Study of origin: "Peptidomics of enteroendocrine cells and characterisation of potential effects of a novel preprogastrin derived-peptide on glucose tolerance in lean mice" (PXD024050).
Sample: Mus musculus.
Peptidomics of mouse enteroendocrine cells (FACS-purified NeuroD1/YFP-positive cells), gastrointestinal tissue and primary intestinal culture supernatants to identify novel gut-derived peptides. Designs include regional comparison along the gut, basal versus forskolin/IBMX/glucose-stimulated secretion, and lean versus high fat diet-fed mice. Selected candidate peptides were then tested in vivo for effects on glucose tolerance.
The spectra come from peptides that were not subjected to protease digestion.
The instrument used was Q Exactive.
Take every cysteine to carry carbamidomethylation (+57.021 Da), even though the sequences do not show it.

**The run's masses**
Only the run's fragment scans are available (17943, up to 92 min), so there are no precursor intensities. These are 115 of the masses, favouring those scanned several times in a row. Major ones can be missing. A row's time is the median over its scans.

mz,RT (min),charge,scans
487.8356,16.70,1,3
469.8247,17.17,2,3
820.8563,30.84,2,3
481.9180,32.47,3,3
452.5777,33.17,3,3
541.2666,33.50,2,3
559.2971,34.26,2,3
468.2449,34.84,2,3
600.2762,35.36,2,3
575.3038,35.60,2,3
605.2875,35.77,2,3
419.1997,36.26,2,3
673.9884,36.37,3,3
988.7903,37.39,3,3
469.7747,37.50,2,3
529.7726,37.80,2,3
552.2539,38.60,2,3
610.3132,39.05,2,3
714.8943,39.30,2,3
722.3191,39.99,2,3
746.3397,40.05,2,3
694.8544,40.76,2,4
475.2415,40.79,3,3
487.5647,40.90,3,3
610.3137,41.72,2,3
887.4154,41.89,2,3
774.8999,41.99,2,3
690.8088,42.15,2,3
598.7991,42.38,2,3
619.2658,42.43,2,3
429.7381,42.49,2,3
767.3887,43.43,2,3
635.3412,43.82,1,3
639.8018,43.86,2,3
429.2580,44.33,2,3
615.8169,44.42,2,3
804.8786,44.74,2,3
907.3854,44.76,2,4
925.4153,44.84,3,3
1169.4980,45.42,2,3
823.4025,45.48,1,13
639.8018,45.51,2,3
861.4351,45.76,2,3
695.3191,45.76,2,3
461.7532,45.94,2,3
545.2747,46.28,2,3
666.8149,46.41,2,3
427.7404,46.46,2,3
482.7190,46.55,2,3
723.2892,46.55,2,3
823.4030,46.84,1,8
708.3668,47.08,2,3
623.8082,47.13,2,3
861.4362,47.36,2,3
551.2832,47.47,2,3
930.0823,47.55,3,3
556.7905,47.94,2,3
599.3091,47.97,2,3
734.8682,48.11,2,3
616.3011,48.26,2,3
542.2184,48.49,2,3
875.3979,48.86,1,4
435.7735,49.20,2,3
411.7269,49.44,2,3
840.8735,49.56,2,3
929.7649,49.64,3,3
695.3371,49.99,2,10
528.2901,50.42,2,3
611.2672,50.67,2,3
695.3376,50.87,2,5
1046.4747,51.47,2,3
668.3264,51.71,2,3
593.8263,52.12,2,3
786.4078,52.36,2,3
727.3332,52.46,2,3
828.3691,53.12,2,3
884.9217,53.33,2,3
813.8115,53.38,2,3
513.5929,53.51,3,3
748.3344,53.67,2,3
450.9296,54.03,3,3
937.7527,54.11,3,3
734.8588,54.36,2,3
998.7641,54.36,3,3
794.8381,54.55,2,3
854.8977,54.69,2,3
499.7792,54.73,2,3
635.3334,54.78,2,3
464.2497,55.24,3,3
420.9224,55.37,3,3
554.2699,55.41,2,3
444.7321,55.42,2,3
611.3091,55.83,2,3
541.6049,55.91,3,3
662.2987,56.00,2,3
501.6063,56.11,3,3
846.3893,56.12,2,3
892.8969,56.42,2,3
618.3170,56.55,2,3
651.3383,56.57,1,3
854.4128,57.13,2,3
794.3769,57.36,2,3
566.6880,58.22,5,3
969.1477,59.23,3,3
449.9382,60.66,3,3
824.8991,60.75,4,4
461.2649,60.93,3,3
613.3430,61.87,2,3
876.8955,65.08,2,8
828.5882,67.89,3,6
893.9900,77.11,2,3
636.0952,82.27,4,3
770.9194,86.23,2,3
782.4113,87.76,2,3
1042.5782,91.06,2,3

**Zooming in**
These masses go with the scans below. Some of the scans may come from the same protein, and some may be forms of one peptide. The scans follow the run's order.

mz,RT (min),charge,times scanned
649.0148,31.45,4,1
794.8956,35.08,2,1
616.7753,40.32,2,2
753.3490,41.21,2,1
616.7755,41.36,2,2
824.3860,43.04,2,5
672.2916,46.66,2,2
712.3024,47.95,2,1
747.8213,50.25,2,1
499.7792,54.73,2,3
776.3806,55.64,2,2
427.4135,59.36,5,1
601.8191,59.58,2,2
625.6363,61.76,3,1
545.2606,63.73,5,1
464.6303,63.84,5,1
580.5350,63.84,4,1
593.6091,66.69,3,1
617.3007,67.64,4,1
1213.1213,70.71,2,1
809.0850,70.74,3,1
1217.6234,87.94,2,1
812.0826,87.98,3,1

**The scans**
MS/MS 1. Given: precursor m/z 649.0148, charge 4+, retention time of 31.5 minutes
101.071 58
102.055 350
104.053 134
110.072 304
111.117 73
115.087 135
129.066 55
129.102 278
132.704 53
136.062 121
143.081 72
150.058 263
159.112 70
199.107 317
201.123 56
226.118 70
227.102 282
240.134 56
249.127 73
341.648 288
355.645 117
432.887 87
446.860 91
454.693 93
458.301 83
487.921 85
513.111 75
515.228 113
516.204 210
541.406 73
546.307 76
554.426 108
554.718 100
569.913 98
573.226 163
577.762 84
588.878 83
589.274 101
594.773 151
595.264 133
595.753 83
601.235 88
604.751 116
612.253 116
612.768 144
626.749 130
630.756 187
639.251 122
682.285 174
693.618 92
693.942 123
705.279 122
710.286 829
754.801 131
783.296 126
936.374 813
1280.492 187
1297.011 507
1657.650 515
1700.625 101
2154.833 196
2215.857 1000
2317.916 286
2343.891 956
Peaks accounted for:
150.058 → y1
249.127 → y2
515.228 → y4
1657.650 → y13
516.204 → b4
573.226 → b5
710.286 → b6
355.645 → b6 2+
936.374 → b8
639.251 → b11 2+
693.618 → b17 3+
2215.857 → b18
682.285 → a6
102.055 → imm E
104.053 → imm M
110.072 → imm H
Peptide call: DREDGHPEPEDEEEEREHEVM
Match probability: 90%

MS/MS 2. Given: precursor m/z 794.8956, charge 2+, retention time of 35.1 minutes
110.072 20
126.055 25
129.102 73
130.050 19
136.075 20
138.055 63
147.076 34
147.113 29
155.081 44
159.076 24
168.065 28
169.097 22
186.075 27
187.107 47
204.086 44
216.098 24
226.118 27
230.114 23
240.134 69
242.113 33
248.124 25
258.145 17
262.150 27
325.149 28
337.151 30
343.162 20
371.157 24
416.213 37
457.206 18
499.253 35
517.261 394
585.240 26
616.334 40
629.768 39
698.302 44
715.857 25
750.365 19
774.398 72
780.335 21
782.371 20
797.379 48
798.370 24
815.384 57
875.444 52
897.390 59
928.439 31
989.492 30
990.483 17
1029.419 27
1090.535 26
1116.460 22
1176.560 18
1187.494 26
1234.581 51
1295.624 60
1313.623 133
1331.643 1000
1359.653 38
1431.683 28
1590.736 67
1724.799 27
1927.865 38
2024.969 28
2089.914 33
Peaks accounted for:
147.113 → y1
517.261 → y5
616.334 → y6
774.398 → y8
875.444 → y9
989.492 → y10
1090.535 → y11
1234.581 → y13
1331.643 → y14
715.857 → y15 2+
159.076 → b2
258.145 → b3
499.253 → b6
815.384 → b9
1313.623 → b15
129.102 → y1-H2O
750.365 → y16-H2O 2+
240.134 → b3-H2O
797.379 → b9-H2O
798.370 → b9-NH3
1295.624 → b15-H2O
155.081 → int(PG)
169.097 → int(SV-H2O)
187.107 → int(SV)
216.098 → int(TN)
242.113 → int(PGS)
343.162 → int(PGST)
371.157 → int(PGSE)
457.206 → int(PGSTN)
Peptide call: ASVPGSTNTGTVPGSEK
Match probability: 99%

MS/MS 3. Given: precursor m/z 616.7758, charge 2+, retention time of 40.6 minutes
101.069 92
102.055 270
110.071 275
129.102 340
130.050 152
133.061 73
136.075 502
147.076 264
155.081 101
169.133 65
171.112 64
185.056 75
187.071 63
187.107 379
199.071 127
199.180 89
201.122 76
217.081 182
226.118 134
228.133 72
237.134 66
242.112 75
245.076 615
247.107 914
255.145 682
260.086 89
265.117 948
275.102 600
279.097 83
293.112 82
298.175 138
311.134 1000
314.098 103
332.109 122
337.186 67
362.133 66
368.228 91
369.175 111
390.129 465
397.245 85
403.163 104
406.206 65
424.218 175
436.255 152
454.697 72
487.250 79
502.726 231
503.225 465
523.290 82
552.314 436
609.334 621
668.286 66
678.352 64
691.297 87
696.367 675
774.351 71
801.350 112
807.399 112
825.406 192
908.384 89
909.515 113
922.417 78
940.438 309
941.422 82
Peaks accounted for:
255.145 → y2
368.228 → y3
552.314 → y5
609.334 → y6
696.367 → y7
825.406 → y8
940.438 → y9
293.112 → b2
237.134 → y2-H2O
678.352 → y7-H2O
807.399 → y8-H2O
922.417 → y9-H2O
275.102 → b2-H2O
390.129 → b3-H2O
102.055 → a1
265.117 → a2
155.081 → int(GP)
199.071 → int(ES-H2O)
201.122 → int(SI)
217.081 → int(ES)
242.112 → int(SGP)
245.076 → int(DE)
279.097 → int(YD)
298.175 → int(PSI)
314.098 → int(DES-H2O)
332.109 → int(DES)
397.245 → int(PSIV)
110.071 → imm H
136.075 → imm Y
Peptide call: EYDESGPSIVH
Match probability: 99%

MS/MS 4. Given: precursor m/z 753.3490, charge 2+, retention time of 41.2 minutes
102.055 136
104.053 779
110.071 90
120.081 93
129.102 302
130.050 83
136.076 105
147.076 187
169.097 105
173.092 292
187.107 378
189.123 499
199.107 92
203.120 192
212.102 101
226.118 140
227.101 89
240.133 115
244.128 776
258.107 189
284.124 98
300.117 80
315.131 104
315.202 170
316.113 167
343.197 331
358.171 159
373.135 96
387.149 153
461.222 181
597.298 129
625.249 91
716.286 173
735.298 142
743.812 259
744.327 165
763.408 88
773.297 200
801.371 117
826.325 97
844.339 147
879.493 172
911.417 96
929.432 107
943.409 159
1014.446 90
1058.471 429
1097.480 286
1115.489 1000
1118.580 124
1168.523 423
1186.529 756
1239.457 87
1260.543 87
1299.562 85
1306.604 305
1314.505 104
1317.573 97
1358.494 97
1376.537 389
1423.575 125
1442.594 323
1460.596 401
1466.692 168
Peaks accounted for:
189.123 → y2
173.092 → b2
244.128 → b3
343.197 → b4
801.371 → b10
929.432 → b11
1058.471 → b12
1115.489 → b13
1186.529 → b14
1317.573 → b15
226.118 → b3-H2O
597.298 → b8-H2O
911.417 → b11-H2O
1097.480 → b13-H2O
1168.523 → b14-H2O
1299.562 → b15-H2O
315.202 → a4
258.107 → int(EQ)
315.131 → int(GEQ)
387.149 → int(EQE)
102.055 → imm E
104.053 → imm M
Peptide call: TAAVGGSAGEQEGAMVA
Match probability: 99%

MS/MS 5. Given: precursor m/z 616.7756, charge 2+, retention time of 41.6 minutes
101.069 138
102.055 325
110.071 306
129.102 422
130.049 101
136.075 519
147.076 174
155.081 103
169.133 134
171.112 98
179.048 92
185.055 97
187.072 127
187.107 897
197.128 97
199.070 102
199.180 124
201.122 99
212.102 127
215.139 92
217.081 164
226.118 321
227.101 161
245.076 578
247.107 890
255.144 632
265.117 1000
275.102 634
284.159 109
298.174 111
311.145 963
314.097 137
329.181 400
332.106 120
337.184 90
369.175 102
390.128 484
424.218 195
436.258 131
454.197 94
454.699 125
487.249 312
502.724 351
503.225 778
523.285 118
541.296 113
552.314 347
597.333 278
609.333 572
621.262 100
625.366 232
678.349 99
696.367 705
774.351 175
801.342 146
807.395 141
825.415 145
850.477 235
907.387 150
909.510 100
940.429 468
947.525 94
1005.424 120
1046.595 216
Same precursor as scan 3. Recurring here: scan 3's y2, y5, y6, y7, y8 and y9.
Peaks accounted for:
255.144 → y2
552.314 → y5
609.333 → y6
696.367 → y7
825.415 → y8
940.429 → y9
678.349 → y7-H2O
807.395 → y8-H2O
275.102 → b2-H2O
390.128 → b3-H2O
102.055 → a1
265.117 → a2
298.174 → int(PSI)
314.097 → int(DES-H2O)
332.106 → int(DES)
110.071 → imm H
136.075 → imm Y
Peptide call: EYDESGPSIVH
Match probability: 99%

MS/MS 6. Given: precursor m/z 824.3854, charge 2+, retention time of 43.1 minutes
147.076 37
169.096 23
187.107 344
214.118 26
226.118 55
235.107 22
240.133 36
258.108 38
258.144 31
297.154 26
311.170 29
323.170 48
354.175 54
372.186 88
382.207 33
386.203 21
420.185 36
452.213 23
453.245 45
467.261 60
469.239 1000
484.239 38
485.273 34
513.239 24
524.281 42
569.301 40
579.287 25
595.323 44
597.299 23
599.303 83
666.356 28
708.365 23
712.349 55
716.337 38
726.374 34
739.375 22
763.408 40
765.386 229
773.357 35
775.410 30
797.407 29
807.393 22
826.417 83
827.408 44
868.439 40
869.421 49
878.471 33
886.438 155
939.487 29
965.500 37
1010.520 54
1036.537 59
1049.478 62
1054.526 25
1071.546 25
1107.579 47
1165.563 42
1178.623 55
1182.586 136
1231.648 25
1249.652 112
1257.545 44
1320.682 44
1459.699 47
Peaks accounted for:
1049.478 → y11
386.203 → b5
485.273 → b6
599.303 → b8
226.118 → b3-H2O
297.154 → b4-H2O
467.261 → b6-H2O
524.281 → b7-H2O
739.375 → b10-H2O
Peptide call: AATAAVGGSAGEQEGAMVA
Match probability: 60%
Not ruled out: anything else (confidence 40%)
Further peaks fit a co-eluting peptide: AAAAPAAAATTAAPAAAAAPA, 2+, precursor 824.94. Ions: y2 187.107, b3 214.118, y3 258.144, b5 382.207, b6 453.245, b8 595.323, b9 666.356, b12 939.487, b13 1010.520, b14 1107.579, b15 1178.623, b16 1249.652, b17 1320.682

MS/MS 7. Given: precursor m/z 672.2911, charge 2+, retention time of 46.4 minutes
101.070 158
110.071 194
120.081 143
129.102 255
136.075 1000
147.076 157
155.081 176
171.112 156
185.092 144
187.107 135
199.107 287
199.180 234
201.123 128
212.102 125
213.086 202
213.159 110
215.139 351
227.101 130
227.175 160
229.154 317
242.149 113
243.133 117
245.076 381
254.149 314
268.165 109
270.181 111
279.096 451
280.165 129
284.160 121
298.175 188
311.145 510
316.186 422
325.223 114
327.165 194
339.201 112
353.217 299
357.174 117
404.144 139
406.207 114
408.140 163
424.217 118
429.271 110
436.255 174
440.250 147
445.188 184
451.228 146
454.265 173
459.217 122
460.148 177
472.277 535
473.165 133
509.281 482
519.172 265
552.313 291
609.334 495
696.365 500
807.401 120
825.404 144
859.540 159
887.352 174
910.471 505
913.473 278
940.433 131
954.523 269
Against scan 3, the neutral mass is about 111.03 Da heavier. Recurring here: that scan's y5, y6, y7, y8 and y9. Shifted by that mass: that scan's b2 to 404.144 (b3 here).
Peaks accounted for:
552.313 → y5
609.334 → y6
696.365 → y7
825.404 → y8
940.433 → y9
404.144 → b3
519.172 → b4
807.401 → y8-H2O
213.086 → a2
280.165 → int(PSI-H2O)
298.175 → int(PSI)
408.140 → int(EYD)
101.070 → imm Q
110.071 → imm H
136.075 → imm Y
Peptide call: [-17.0265]-QEYDESGPSIVH
Match probability: 90%

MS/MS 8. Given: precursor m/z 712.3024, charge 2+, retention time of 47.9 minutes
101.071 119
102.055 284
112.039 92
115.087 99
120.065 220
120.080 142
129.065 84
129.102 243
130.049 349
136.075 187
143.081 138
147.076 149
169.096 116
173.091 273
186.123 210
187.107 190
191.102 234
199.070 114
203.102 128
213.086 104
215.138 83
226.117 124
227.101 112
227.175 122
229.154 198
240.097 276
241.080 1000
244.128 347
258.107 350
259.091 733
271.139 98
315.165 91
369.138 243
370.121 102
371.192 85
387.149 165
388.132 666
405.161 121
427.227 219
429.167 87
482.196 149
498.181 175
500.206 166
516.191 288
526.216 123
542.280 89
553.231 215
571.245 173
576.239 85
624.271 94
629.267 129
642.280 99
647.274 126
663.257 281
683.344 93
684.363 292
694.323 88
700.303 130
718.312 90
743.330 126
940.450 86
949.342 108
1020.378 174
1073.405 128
Peaks accounted for:
120.065 → y1
191.102 → y2
130.049 → b1
259.091 → b2
388.132 → b3
516.191 → b4
663.257 → b5
949.342 → b9
1020.378 → b10
173.091 → y2-H2O
244.128 → y3-H2O
315.165 → y4-H2O
743.330 → y10-H2O
241.080 → b2-H2O
370.121 → b3-H2O
498.181 → b4-H2O
1073.405 → b11-H2O
102.055 → a1
115.087 → int(AA-CO)
129.065 → int(GA)
143.081 → int(AA)
240.097 → int(EQ-H2O)
258.107 → int(EQ)
271.139 → int(GAAA)
369.138 → int(EEQ-H2O)
387.149 → int(EEQ)
101.071 → imm Q
120.080 → imm F
Peptide call: [+42.0106]-SEEQFGGDGAAAAAT
Match probability: 99%

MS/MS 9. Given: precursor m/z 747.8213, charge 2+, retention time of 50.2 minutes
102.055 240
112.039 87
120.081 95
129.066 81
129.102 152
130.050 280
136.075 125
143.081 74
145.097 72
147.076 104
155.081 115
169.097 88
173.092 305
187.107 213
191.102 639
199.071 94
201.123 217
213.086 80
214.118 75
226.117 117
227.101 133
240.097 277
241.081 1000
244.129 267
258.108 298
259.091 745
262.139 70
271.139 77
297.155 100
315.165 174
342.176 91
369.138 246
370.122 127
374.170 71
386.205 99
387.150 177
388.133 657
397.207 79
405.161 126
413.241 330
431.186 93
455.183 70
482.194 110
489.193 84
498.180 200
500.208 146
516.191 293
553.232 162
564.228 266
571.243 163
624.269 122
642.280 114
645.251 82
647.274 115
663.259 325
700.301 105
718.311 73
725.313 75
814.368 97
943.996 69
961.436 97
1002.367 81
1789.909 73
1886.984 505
Against scan 8, the neutral mass is about 71.04 Da heavier. Recurring here: that scan's b1, b2, b3, b4 and b5. Moved by the same mass: scan 8's y1 to 191.102 (y2 here), y2 to 262.139 (y3 here).
Peaks accounted for:
191.102 → y2
262.139 → y3
130.050 → b1
259.091 → b2
388.133 → b3
516.191 → b4
663.259 → b5
173.092 → y2-H2O
244.129 → y3-H2O
315.165 → y4-H2O
386.205 → y5-H2O
814.368 → y11-H2O
961.436 → y12-H2O
241.081 → b2-H2O
370.122 → b3-H2O
498.180 → b4-H2O
645.251 → b5-H2O
1002.367 → b10-H2O
102.055 → a1
129.066 → int(GA)
143.081 → int(AA)
214.118 → int(AAA)
240.097 → int(EQ-H2O)
258.108 → int(EQ)
271.139 → int(GAAA)
369.138 → int(EEQ-H2O)
387.150 → int(EEQ)
120.081 → imm F
Peptide call: [+42.0106]-SEEQFGGDGAAAAATA
Match probability: 90%

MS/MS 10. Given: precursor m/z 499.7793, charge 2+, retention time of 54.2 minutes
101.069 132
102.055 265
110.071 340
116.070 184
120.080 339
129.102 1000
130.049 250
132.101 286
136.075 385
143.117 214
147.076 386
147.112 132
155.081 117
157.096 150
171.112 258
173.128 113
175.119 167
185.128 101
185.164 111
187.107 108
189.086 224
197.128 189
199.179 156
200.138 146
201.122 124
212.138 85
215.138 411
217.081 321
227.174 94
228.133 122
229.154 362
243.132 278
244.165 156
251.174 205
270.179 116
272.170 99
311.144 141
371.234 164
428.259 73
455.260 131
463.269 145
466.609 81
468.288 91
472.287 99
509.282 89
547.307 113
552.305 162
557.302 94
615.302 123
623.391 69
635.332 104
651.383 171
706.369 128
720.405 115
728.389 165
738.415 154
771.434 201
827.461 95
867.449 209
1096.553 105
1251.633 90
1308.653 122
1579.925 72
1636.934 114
Peaks accounted for:
132.101 → y1
200.138 → b2
455.260 → b5
228.133 → b5 2+
552.305 → b6
651.383 → b7
738.415 → b8
867.449 → b9
243.132 → y2-H2O
720.405 → b8-H2O
102.055 → imm E
Peptide call: KATGPPVSEL
Match probability: 99%

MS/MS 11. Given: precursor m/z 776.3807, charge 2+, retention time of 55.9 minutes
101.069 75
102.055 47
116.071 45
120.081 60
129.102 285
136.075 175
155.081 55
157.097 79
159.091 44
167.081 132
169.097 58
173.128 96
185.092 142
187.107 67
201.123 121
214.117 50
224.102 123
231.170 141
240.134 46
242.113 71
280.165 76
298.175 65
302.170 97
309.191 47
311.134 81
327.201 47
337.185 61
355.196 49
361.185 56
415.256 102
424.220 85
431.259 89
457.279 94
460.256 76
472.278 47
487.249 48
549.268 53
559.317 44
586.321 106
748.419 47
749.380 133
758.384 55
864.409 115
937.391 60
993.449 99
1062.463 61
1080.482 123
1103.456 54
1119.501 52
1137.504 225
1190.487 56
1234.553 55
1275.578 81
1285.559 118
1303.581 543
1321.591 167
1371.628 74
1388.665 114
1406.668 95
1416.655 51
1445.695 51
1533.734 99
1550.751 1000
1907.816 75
Peaks accounted for:
231.170 → y2
415.256 → y4
472.278 → y5
201.123 → b2
457.279 → b4
586.321 → b5
749.380 → b6
864.409 → b7
993.449 → b8
1080.482 → b9
1137.504 → b10
1234.553 → b11
1321.591 → b12
1062.463 → b9-H2O
1119.501 → b10-H2O
1303.581 → b12-H2O
1416.655 → b13-H2O
173.128 → a2
224.102 → int(SGP-H2O)
242.113 → int(SGP)
280.165 → int(PSI-H2O)
298.175 → int(PSI)
355.196 → int(GPSI)
549.268 → int(KQEY)
101.069 → imm Q
102.055 → imm E
136.075 → imm Y
Peptide call: ISKQEYDESGPSIV
Match probability: 99%

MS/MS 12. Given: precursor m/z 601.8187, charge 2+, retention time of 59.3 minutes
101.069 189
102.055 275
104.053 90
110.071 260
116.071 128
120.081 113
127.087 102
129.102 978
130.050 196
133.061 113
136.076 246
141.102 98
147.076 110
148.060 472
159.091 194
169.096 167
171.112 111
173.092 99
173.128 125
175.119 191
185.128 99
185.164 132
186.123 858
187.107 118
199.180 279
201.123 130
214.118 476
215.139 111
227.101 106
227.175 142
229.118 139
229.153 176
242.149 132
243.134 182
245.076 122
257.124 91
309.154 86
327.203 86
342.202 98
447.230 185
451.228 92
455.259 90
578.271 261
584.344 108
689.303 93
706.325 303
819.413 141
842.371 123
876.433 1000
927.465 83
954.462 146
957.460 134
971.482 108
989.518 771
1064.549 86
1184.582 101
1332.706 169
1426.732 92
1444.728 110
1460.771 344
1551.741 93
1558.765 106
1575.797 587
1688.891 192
Peaks accounted for: no ion series assigned
Peptide call: none found

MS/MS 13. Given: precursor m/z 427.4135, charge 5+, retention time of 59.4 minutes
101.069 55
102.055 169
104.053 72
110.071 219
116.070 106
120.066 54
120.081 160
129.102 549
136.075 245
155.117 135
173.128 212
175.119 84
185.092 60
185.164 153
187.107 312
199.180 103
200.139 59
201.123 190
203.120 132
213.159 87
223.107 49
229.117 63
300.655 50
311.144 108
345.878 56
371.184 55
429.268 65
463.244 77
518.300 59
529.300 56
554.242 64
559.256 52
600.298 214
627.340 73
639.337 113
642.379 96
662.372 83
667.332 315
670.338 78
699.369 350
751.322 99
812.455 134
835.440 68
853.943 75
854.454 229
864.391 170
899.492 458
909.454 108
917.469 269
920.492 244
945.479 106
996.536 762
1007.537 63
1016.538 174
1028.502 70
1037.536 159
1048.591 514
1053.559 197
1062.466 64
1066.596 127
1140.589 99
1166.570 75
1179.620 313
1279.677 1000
Against scan 11, the neutral mass is about 581.28 Da heavier. Shared peaks include that scan's b2. Moved by the same mass: scan 11's y2 to 812.455 (y6 here), y4 to 996.536 (y8 here), y5 to 1053.559 (y9 here).
Peaks accounted for:
463.244 → y3
600.298 → y4
300.655 → y4 2+
699.369 → y5
812.455 → y6
899.492 → y7
996.536 → y8
1053.559 → y9
1140.589 → y10
201.123 → b2
1062.466 → b9-H2O
173.128 → a2
101.069 → imm Q
102.055 → imm E
110.071 → imm H
136.075 → imm Y
Peptide call: ISKQEYDESGPSIVHRKC
Match probability: 99%

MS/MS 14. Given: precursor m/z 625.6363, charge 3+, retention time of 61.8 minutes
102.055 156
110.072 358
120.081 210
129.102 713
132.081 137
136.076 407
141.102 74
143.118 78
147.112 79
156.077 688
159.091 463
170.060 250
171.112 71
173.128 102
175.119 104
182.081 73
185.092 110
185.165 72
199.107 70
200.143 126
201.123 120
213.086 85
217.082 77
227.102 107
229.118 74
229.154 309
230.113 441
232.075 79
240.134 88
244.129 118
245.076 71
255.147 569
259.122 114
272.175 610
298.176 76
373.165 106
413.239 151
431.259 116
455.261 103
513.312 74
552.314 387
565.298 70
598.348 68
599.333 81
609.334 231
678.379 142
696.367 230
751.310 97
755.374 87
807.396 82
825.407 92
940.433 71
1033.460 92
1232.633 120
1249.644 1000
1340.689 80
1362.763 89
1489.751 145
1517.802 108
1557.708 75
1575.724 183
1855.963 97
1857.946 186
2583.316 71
Relative to scan 3, this peptide measures about 642.35 Da heavier. Shared peaks include scan 3's y2, y5, y6, y7, y8 and y9.
Peaks accounted for:
156.077 → y1
255.147 → y2
455.261 → y4
552.314 → y5
609.334 → y6
696.367 → y7
825.407 → y8
940.433 → y9
1575.724 → y14
807.396 → y8-H2O
1557.708 → y14-H2O
755.374 → b6-NH3
1033.460 → b8-NH3
272.175 → a2
173.128 → int(IS-CO)
185.092 → int(PS)
201.123 → int(IS)
217.082 → int(ES)
245.076 → int(DE)
298.176 → int(PSI)
102.055 → imm E
110.072 → imm H
136.076 → imm Y
159.091 → imm W
Peptide call: WISKQEYDESGPSIVH
Match probability: 99%

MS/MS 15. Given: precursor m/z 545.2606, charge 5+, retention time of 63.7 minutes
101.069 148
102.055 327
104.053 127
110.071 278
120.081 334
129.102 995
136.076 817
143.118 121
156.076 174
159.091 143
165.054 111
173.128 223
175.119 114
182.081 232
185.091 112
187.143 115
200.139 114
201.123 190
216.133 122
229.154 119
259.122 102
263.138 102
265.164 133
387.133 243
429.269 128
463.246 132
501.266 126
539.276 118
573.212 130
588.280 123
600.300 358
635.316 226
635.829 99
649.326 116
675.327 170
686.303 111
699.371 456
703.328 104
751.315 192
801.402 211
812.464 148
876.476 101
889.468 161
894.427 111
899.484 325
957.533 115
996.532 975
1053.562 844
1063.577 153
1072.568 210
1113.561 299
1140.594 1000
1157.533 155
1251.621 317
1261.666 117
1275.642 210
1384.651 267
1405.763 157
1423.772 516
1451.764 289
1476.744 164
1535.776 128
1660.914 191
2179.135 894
Against scan 13, the neutral mass is about 589.24 Da heavier. The peaks in common include that scan's y3, y4, y5, y6, y7, y8, y9 and y10.
Peaks accounted for:
463.246 → y3
600.300 → y4
699.371 → y5
812.464 → y6
899.484 → y7
996.532 → y8
1053.562 → y9
1140.594 → y10
635.316 → y11 2+
1384.651 → y12
703.328 → b5
588.280 → b9 2+
1251.621 → y11-H2O
387.133 → b3-NH3
573.212 → b4-NH3
686.303 → b5-NH3
1157.533 → b9-H2O
675.327 → a5
173.128 → int(IS-CO)
185.091 → int(PS)
201.123 → int(IS)
216.133 → int(SK)
102.055 → imm E
104.053 → imm M
110.071 → imm H
136.076 → imm Y
159.091 → imm W
Peptide call: QQM[+15.9949]WISKQEYDESGPSIVHRKC
Match probability: 99%

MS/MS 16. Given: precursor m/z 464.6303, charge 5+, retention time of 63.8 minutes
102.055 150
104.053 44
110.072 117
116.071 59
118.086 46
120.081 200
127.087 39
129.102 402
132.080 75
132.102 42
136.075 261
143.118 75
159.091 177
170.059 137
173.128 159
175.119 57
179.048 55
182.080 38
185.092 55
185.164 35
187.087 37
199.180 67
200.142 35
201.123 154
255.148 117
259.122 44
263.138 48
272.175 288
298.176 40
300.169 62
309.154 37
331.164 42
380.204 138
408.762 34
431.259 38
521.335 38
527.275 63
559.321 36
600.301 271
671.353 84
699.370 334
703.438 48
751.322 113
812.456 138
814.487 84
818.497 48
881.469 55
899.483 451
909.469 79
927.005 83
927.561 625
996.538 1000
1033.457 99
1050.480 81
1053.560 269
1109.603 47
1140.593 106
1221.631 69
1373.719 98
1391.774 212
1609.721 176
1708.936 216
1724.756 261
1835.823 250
Compared with scan 13, this peptide measures about 186.08 Da heavier. The peaks in common include scan 13's y4, y5, y6, y7, y8, y9 and y10.
Peaks accounted for:
179.048 → y1
600.301 → y4
699.370 → y5
812.456 → y6
899.483 → y7
996.538 → y8
1053.560 → y9
1140.593 → y10
300.169 → b2
1050.480 → b8
881.469 → y7-H2O
1033.457 → b8-NH3
272.175 → a2
173.128 → int(IS-CO)
185.092 → int(PS)
201.123 → int(IS)
298.176 → int(PSI)
102.055 → imm E
110.072 → imm H
136.075 → imm Y
159.091 → imm W
Peptide call: WISKQEYDESGPSIVHRKC
Match probability: 99%

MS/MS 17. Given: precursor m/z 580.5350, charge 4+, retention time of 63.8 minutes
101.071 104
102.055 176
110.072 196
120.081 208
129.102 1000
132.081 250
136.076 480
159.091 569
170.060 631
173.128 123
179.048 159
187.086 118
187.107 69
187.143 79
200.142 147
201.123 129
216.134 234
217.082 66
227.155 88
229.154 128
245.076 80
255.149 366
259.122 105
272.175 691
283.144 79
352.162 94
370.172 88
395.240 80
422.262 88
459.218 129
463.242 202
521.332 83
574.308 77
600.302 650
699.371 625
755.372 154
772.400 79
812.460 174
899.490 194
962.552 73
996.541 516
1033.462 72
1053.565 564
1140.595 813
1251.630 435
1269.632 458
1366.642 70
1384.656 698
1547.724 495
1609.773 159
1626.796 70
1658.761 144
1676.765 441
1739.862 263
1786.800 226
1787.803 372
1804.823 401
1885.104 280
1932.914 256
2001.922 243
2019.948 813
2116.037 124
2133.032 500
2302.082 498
The same neutral mass as scan 16, at another charge and at about the same time. Recurring here: that scan's y1, y4, y5, y6, y7, y8, y9 and y10.
Peaks accounted for:
179.048 → y1
463.242 → y3
600.302 → y4
699.371 → y5
812.460 → y6
899.490 → y7
996.541 → y8
1053.565 → y9
1140.595 → y10
1269.632 → y11
1384.656 → y12
1547.724 → y13
1676.765 → y14
1804.823 → y15
1932.914 → y16
2019.948 → y17
2133.032 → y18
772.400 → b6
1251.630 → y11-H2O
1366.642 → y12-H2O
1658.761 → y14-H2O
1786.800 → y15-H2O
1787.803 → y15-NH3
2001.922 → y17-H2O
755.372 → b6-NH3
1033.462 → b8-NH3
272.175 → a2
173.128 → int(IS-CO)
201.123 → int(IS)
216.134 → int(SK)
217.082 → int(ES)
245.076 → int(DE)
422.262 → int(HRK)
521.332 → int(VHRK)
101.071 → imm Q
102.055 → imm E
110.072 → imm H
136.076 → imm Y
159.091 → imm W
Peptide call: WISKQEYDESGPSIVHRKC
Match probability: 99%

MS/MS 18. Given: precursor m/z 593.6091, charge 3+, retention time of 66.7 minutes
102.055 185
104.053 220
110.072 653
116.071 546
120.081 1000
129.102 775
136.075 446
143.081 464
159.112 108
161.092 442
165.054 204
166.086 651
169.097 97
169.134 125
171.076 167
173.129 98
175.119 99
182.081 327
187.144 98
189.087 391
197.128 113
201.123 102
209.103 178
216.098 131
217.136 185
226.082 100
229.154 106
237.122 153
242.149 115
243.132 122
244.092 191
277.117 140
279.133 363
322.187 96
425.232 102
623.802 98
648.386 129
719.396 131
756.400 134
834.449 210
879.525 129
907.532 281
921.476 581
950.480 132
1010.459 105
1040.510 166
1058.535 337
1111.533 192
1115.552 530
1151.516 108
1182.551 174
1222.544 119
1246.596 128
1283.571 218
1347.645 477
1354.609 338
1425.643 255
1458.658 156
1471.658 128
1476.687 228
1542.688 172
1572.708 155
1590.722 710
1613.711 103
Peaks accounted for:
166.086 → y1
237.122 → y2
648.386 → y6
834.449 → y8
921.476 → y9
1058.535 → y10
1115.552 → y11
1246.596 → y12
623.802 → y12 2+
1347.645 → y13
1476.687 → y14
1590.722 → y15
189.087 → b2
1471.658 → b14
1542.688 → b15
1572.708 → y15-H2O
171.076 → b2-H2O
161.092 → a2
143.081 → int(AA)
216.098 → int(TN)
226.082 → int(NE-H2O)
244.092 → int(NE)
102.055 → imm E
104.053 → imm M
110.072 → imm H
120.081 → imm F
Peptide call: STNETMGHSADRLAAAF
Match probability: 99%

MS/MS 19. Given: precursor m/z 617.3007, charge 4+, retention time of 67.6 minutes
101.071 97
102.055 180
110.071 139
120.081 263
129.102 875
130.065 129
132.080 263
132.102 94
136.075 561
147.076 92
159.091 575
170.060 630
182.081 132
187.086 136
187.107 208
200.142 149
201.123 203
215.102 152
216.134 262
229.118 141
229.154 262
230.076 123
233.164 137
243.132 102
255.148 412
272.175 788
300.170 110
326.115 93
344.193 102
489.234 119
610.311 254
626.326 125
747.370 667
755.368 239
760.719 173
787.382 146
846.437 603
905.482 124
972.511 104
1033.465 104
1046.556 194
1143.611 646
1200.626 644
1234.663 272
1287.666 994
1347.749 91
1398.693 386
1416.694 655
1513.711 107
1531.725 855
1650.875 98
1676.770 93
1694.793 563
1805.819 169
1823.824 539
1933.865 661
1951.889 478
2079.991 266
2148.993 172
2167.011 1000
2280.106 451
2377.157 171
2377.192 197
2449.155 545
Relative to scan 16, this peptide measures about 147.06 Da heavier. Recurring here: scan 16's b2. Moved by the same mass: scan 16's y1 to 326.115 (y2 here), y4 to 747.370 (y5 here), y5 to 846.437 (y6 here), y7 to 1046.556 (y8 here), y8 to 1143.611 (y9 here).
Peaks accounted for:
326.115 → y2
610.311 → y4
747.370 → y5
846.437 → y6
1046.556 → y8
1143.611 → y9
1200.626 → y10
1287.666 → y11
1416.694 → y12
1531.725 → y13
1694.793 → y14
1823.824 → y15
1951.889 → y16
2079.991 → y17
2167.011 → y18
2280.106 → y19
300.170 → b2
1398.693 → y12-H2O
1513.711 → y13-H2O
1676.770 → y14-H2O
1805.819 → y15-H2O
1933.865 → y16-H2O
2148.993 → y18-H2O
626.326 → b5-NH3
755.368 → b6-NH3
1033.465 → b8-NH3
272.175 → a2
201.123 → int(IS)
216.134 → int(SK)
344.193 → int(SKQ)
101.071 → imm Q
102.055 → imm E
110.071 → imm H
120.081 → imm F
136.075 → imm Y
159.091 → imm W
Peptide call: WISKQEYDESGPSIVHRKCF
Match probability: 99%

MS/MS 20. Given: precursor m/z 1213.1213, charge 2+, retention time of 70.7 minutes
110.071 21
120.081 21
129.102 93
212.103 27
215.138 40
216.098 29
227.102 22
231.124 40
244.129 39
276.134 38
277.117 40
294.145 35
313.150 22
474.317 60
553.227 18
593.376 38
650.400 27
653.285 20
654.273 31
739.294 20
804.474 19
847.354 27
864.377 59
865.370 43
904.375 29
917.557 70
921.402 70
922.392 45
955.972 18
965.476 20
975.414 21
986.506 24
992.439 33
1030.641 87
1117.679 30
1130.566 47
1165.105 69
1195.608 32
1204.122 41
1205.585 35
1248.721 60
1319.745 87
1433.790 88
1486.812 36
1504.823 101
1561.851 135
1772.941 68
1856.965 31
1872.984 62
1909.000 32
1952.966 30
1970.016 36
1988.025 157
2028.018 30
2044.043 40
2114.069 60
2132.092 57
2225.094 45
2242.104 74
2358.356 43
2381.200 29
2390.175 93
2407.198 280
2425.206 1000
Peaks accounted for:
294.145 → y2
653.285 → y6
864.377 → y8
921.402 → y9
992.439 → y10
593.376 → b5
650.400 → b6
804.474 → b8
917.557 → b9
1030.641 → b10
1117.679 → b11
1248.721 → b12
1319.745 → b13
1433.790 → b14
1504.823 → b15
1561.851 → b16
1772.941 → b18
1988.025 → b20
2132.092 → b22
1130.566 → b23 2+
276.134 → y2-H2O
277.117 → y2-NH3
847.354 → y8-NH3
904.375 → y9-NH3
975.414 → y10-NH3
474.317 → b4-H2O
1486.812 → b15-H2O
1856.965 → b19-NH3
1970.016 → b20-H2O
2028.018 → b21-NH3
2114.069 → b22-H2O
2242.104 → b23-H2O
1204.122 → p-H2O 2+
212.103 → int(PN)
216.098 → int(NT)
313.150 → int(PNT)
110.071 → imm H
120.081 → imm F
Peptide call: ILKHTGPGILSMANAGPNTNGSQF
Match probability: 99%

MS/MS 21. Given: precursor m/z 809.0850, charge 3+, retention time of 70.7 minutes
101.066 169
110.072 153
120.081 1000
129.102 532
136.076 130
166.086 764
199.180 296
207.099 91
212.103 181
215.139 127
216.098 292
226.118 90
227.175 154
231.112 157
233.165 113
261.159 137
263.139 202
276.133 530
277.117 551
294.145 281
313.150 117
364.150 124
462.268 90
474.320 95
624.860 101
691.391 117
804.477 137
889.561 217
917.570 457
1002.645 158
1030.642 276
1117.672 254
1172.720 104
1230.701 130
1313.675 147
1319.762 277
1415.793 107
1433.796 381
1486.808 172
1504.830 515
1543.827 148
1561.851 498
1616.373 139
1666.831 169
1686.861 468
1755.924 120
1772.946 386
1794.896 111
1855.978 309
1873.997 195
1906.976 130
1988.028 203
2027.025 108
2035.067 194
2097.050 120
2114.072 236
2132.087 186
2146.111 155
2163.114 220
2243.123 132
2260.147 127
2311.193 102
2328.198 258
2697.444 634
Same neutral mass as scan 20, at another charge and at about the same time. The peaks in common include that scan's b11, b14, b15, b16, b18, b20, b22 and y2.
Peaks accounted for:
166.086 → y1
294.145 → y2
227.175 → b2
804.477 → b8
1030.642 → b10
1117.672 → b11
624.860 → b12 2+
1433.796 → b14
1504.830 → b15
1561.851 → b16
1772.946 → b18
1873.997 → b19
1988.028 → b20
2132.087 → b22
2260.147 → b23
276.133 → y2-H2O
277.117 → y2-NH3
364.150 → y3-NH3
474.320 → b4-H2O
1230.701 → b12-H2O
1415.793 → b14-H2O
1486.808 → b15-H2O
1543.827 → b16-H2O
1755.924 → b18-NH3
1855.978 → b19-H2O
2114.072 → b22-H2O
2243.123 → b23-NH3
199.180 → a2
1002.645 → a10
212.103 → int(PN)
216.098 → int(NT)
226.118 → int(AGP)
313.150 → int(PNT)
110.072 → imm H
120.081 → imm F
Peptide call: ILKHTGPGILSMANAGPNTNGSQF
Match probability: 99%

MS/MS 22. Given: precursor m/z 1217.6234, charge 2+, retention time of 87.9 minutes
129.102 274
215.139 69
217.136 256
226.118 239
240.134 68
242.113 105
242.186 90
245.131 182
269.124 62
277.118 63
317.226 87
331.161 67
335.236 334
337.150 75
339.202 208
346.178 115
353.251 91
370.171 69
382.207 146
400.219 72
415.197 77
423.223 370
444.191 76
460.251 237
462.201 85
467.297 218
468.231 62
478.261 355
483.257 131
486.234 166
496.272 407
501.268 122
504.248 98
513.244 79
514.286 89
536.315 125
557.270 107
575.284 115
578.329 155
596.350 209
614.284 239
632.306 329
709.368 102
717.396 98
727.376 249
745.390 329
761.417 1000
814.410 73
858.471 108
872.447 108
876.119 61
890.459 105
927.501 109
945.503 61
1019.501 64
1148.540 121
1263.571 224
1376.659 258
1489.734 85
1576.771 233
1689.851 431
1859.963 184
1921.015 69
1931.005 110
Peaks accounted for:
423.223 → y3
761.417 → y6
890.459 → y7
1019.501 → y8
1148.540 → y9
1263.571 → y10
1376.659 → y11
1489.734 → y12
1576.771 → y13
1689.851 → y14
1859.963 → y16
1931.005 → y17
245.131 → b2
346.178 → b3
504.248 → b5
575.284 → b6
632.306 → b7
745.390 → b8
858.471 → b9
945.503 → b10
277.118 → y2-H2O
872.447 → y7-H2O
415.197 → b4-H2O
486.234 → b5-H2O
557.270 → b6-H2O
727.376 → b8-H2O
927.501 → b10-H2O
217.136 → a2
717.396 → a8
215.139 → int(IT)
226.118 → int(PQ)
242.186 → int(LK)
331.161 → int(TSAA)
339.202 → int(PQL)
467.297 → int(PQLK)
Peptide call: MITSAAGIISLLDEEEPQLKEF
Match probability: 99%

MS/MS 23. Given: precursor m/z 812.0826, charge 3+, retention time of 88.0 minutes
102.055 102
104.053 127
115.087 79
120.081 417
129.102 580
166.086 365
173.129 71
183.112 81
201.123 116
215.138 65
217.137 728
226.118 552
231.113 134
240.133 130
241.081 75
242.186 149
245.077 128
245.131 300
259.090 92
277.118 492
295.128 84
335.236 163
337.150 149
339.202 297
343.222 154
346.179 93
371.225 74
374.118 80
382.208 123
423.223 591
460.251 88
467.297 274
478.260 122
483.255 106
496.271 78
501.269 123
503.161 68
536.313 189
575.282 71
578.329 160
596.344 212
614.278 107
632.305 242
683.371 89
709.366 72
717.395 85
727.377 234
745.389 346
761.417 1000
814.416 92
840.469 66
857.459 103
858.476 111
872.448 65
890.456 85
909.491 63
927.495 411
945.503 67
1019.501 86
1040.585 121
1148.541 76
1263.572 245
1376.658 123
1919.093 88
Same neutral mass as scan 22, at another charge and at about the same time. The peaks in common include scan 22's b10, y3, y6, y7, y8, y9, y10 and y11.
Peaks accounted for:
166.086 → y1
295.128 → y2
423.223 → y3
761.417 → y6
890.456 → y7
1019.501 → y8
1148.541 → y9
1263.572 → y10
1376.658 → y11
245.131 → b2
346.179 → b3
575.282 → b6
632.305 → b7
745.389 → b8
858.476 → b9
945.503 → b10
277.118 → y2-H2O
872.448 → y7-H2O
727.377 → b8-H2O
840.469 → b9-H2O
927.495 → b10-H2O
1040.585 → b11-H2O
217.137 → a2
717.395 → a8
173.129 → int(IS-CO)
183.112 → int(IS-H2O)
201.123 → int(IS)
215.138 → int(IT)
226.118 → int(PQ)
241.081 → int(EE-H2O)
242.186 → int(LK)
245.077 → int(DE)
259.090 → int(EE)
339.202 → int(PQL)
371.225 → int(LKE)
374.118 → int(DEE)
467.297 → int(PQLK)
503.161 → int(DEEE)
102.055 → imm E
104.053 → imm M
120.081 → imm F
Peptide call: MITSAAGIISLLDEEEPQLKEF
Match probability: 99%

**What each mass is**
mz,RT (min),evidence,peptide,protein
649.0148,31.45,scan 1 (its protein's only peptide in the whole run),DREDGHPEPEDEEEEREHEVM,Herc1 (rests on one peptide)
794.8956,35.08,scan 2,ASVPGSTNTGTVPGSEK,Psmd1
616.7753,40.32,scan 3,EYDESGPSIVH,Actb (or a close relative)
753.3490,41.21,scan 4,TAAVGGSAGEQEGAMVA,Hnrnpd
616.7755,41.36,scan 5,EYDESGPSIVH,Actb (or a close relative)
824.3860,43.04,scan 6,AATAAVGGSAGEQEGAMVA (uncertain),"Hnrnpd, if the peptide is right"
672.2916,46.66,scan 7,[-17.0265]-QEYDESGPSIVH,Actb (or a close relative)
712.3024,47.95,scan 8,[+42.0106]-SEEQFGGDGAAAAAT,Hnrnpd
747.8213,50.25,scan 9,[+42.0106]-SEEQFGGDGAAAAATA,Hnrnpd
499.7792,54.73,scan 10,KATGPPVSEL,H1-5
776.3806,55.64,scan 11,ISKQEYDESGPSIV,Actb (or a close relative)
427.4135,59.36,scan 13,ISKQEYDESGPSIVHRKC,Actb (or a close relative)
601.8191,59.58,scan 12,not assigned,-
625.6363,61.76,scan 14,WISKQEYDESGPSIVH,Actb (or a close relative)
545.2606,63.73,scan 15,QQM[+15.9949]WISKQEYDESGPSIVHRKC,Actb (or a close relative)
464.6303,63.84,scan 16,WISKQEYDESGPSIVHRKC,Actb (or a close relative)
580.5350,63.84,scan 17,WISKQEYDESGPSIVHRKC,Actb (or a close relative)
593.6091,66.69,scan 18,STNETMGHSADRLAAAF,Hadhb
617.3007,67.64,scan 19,WISKQEYDESGPSIVHRKCF,Actb (or a close relative)
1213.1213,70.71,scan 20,ILKHTGPGILSMANAGPNTNGSQF,Ppia
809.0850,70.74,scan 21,ILKHTGPGILSMANAGPNTNGSQF,Ppia
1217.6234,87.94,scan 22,MITSAAGIISLLDEEEPQLKEF,Psmd1
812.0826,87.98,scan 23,MITSAAGIISLLDEEEPQLKEF,Psmd1

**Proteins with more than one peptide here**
- Scans 2, 22 and 23: 2 peptides of 26S proteasome non-ATPase regulatory subunit 1 (Psmd1, Q3TXS7). These scans cover residues 1-22 and 276-292 of its 953 residues.
- Scans 3, 5, 7, 11, 13, 14, 15, 16, 17 and 19: 8 peptides of Actin, cytoplasmic 1 (Actb, P60710). These scans cover residues 353-375 of its 375 residues. Each could also come from a close relative.
- Scans 4, 8 and 9: 3 peptides of Heterogeneous nuclear ribonucleoprotein D0 (Hnrnpd, Q60668). These scans cover residues 2-32 of its 355 residues. Scan 6 may belong here too.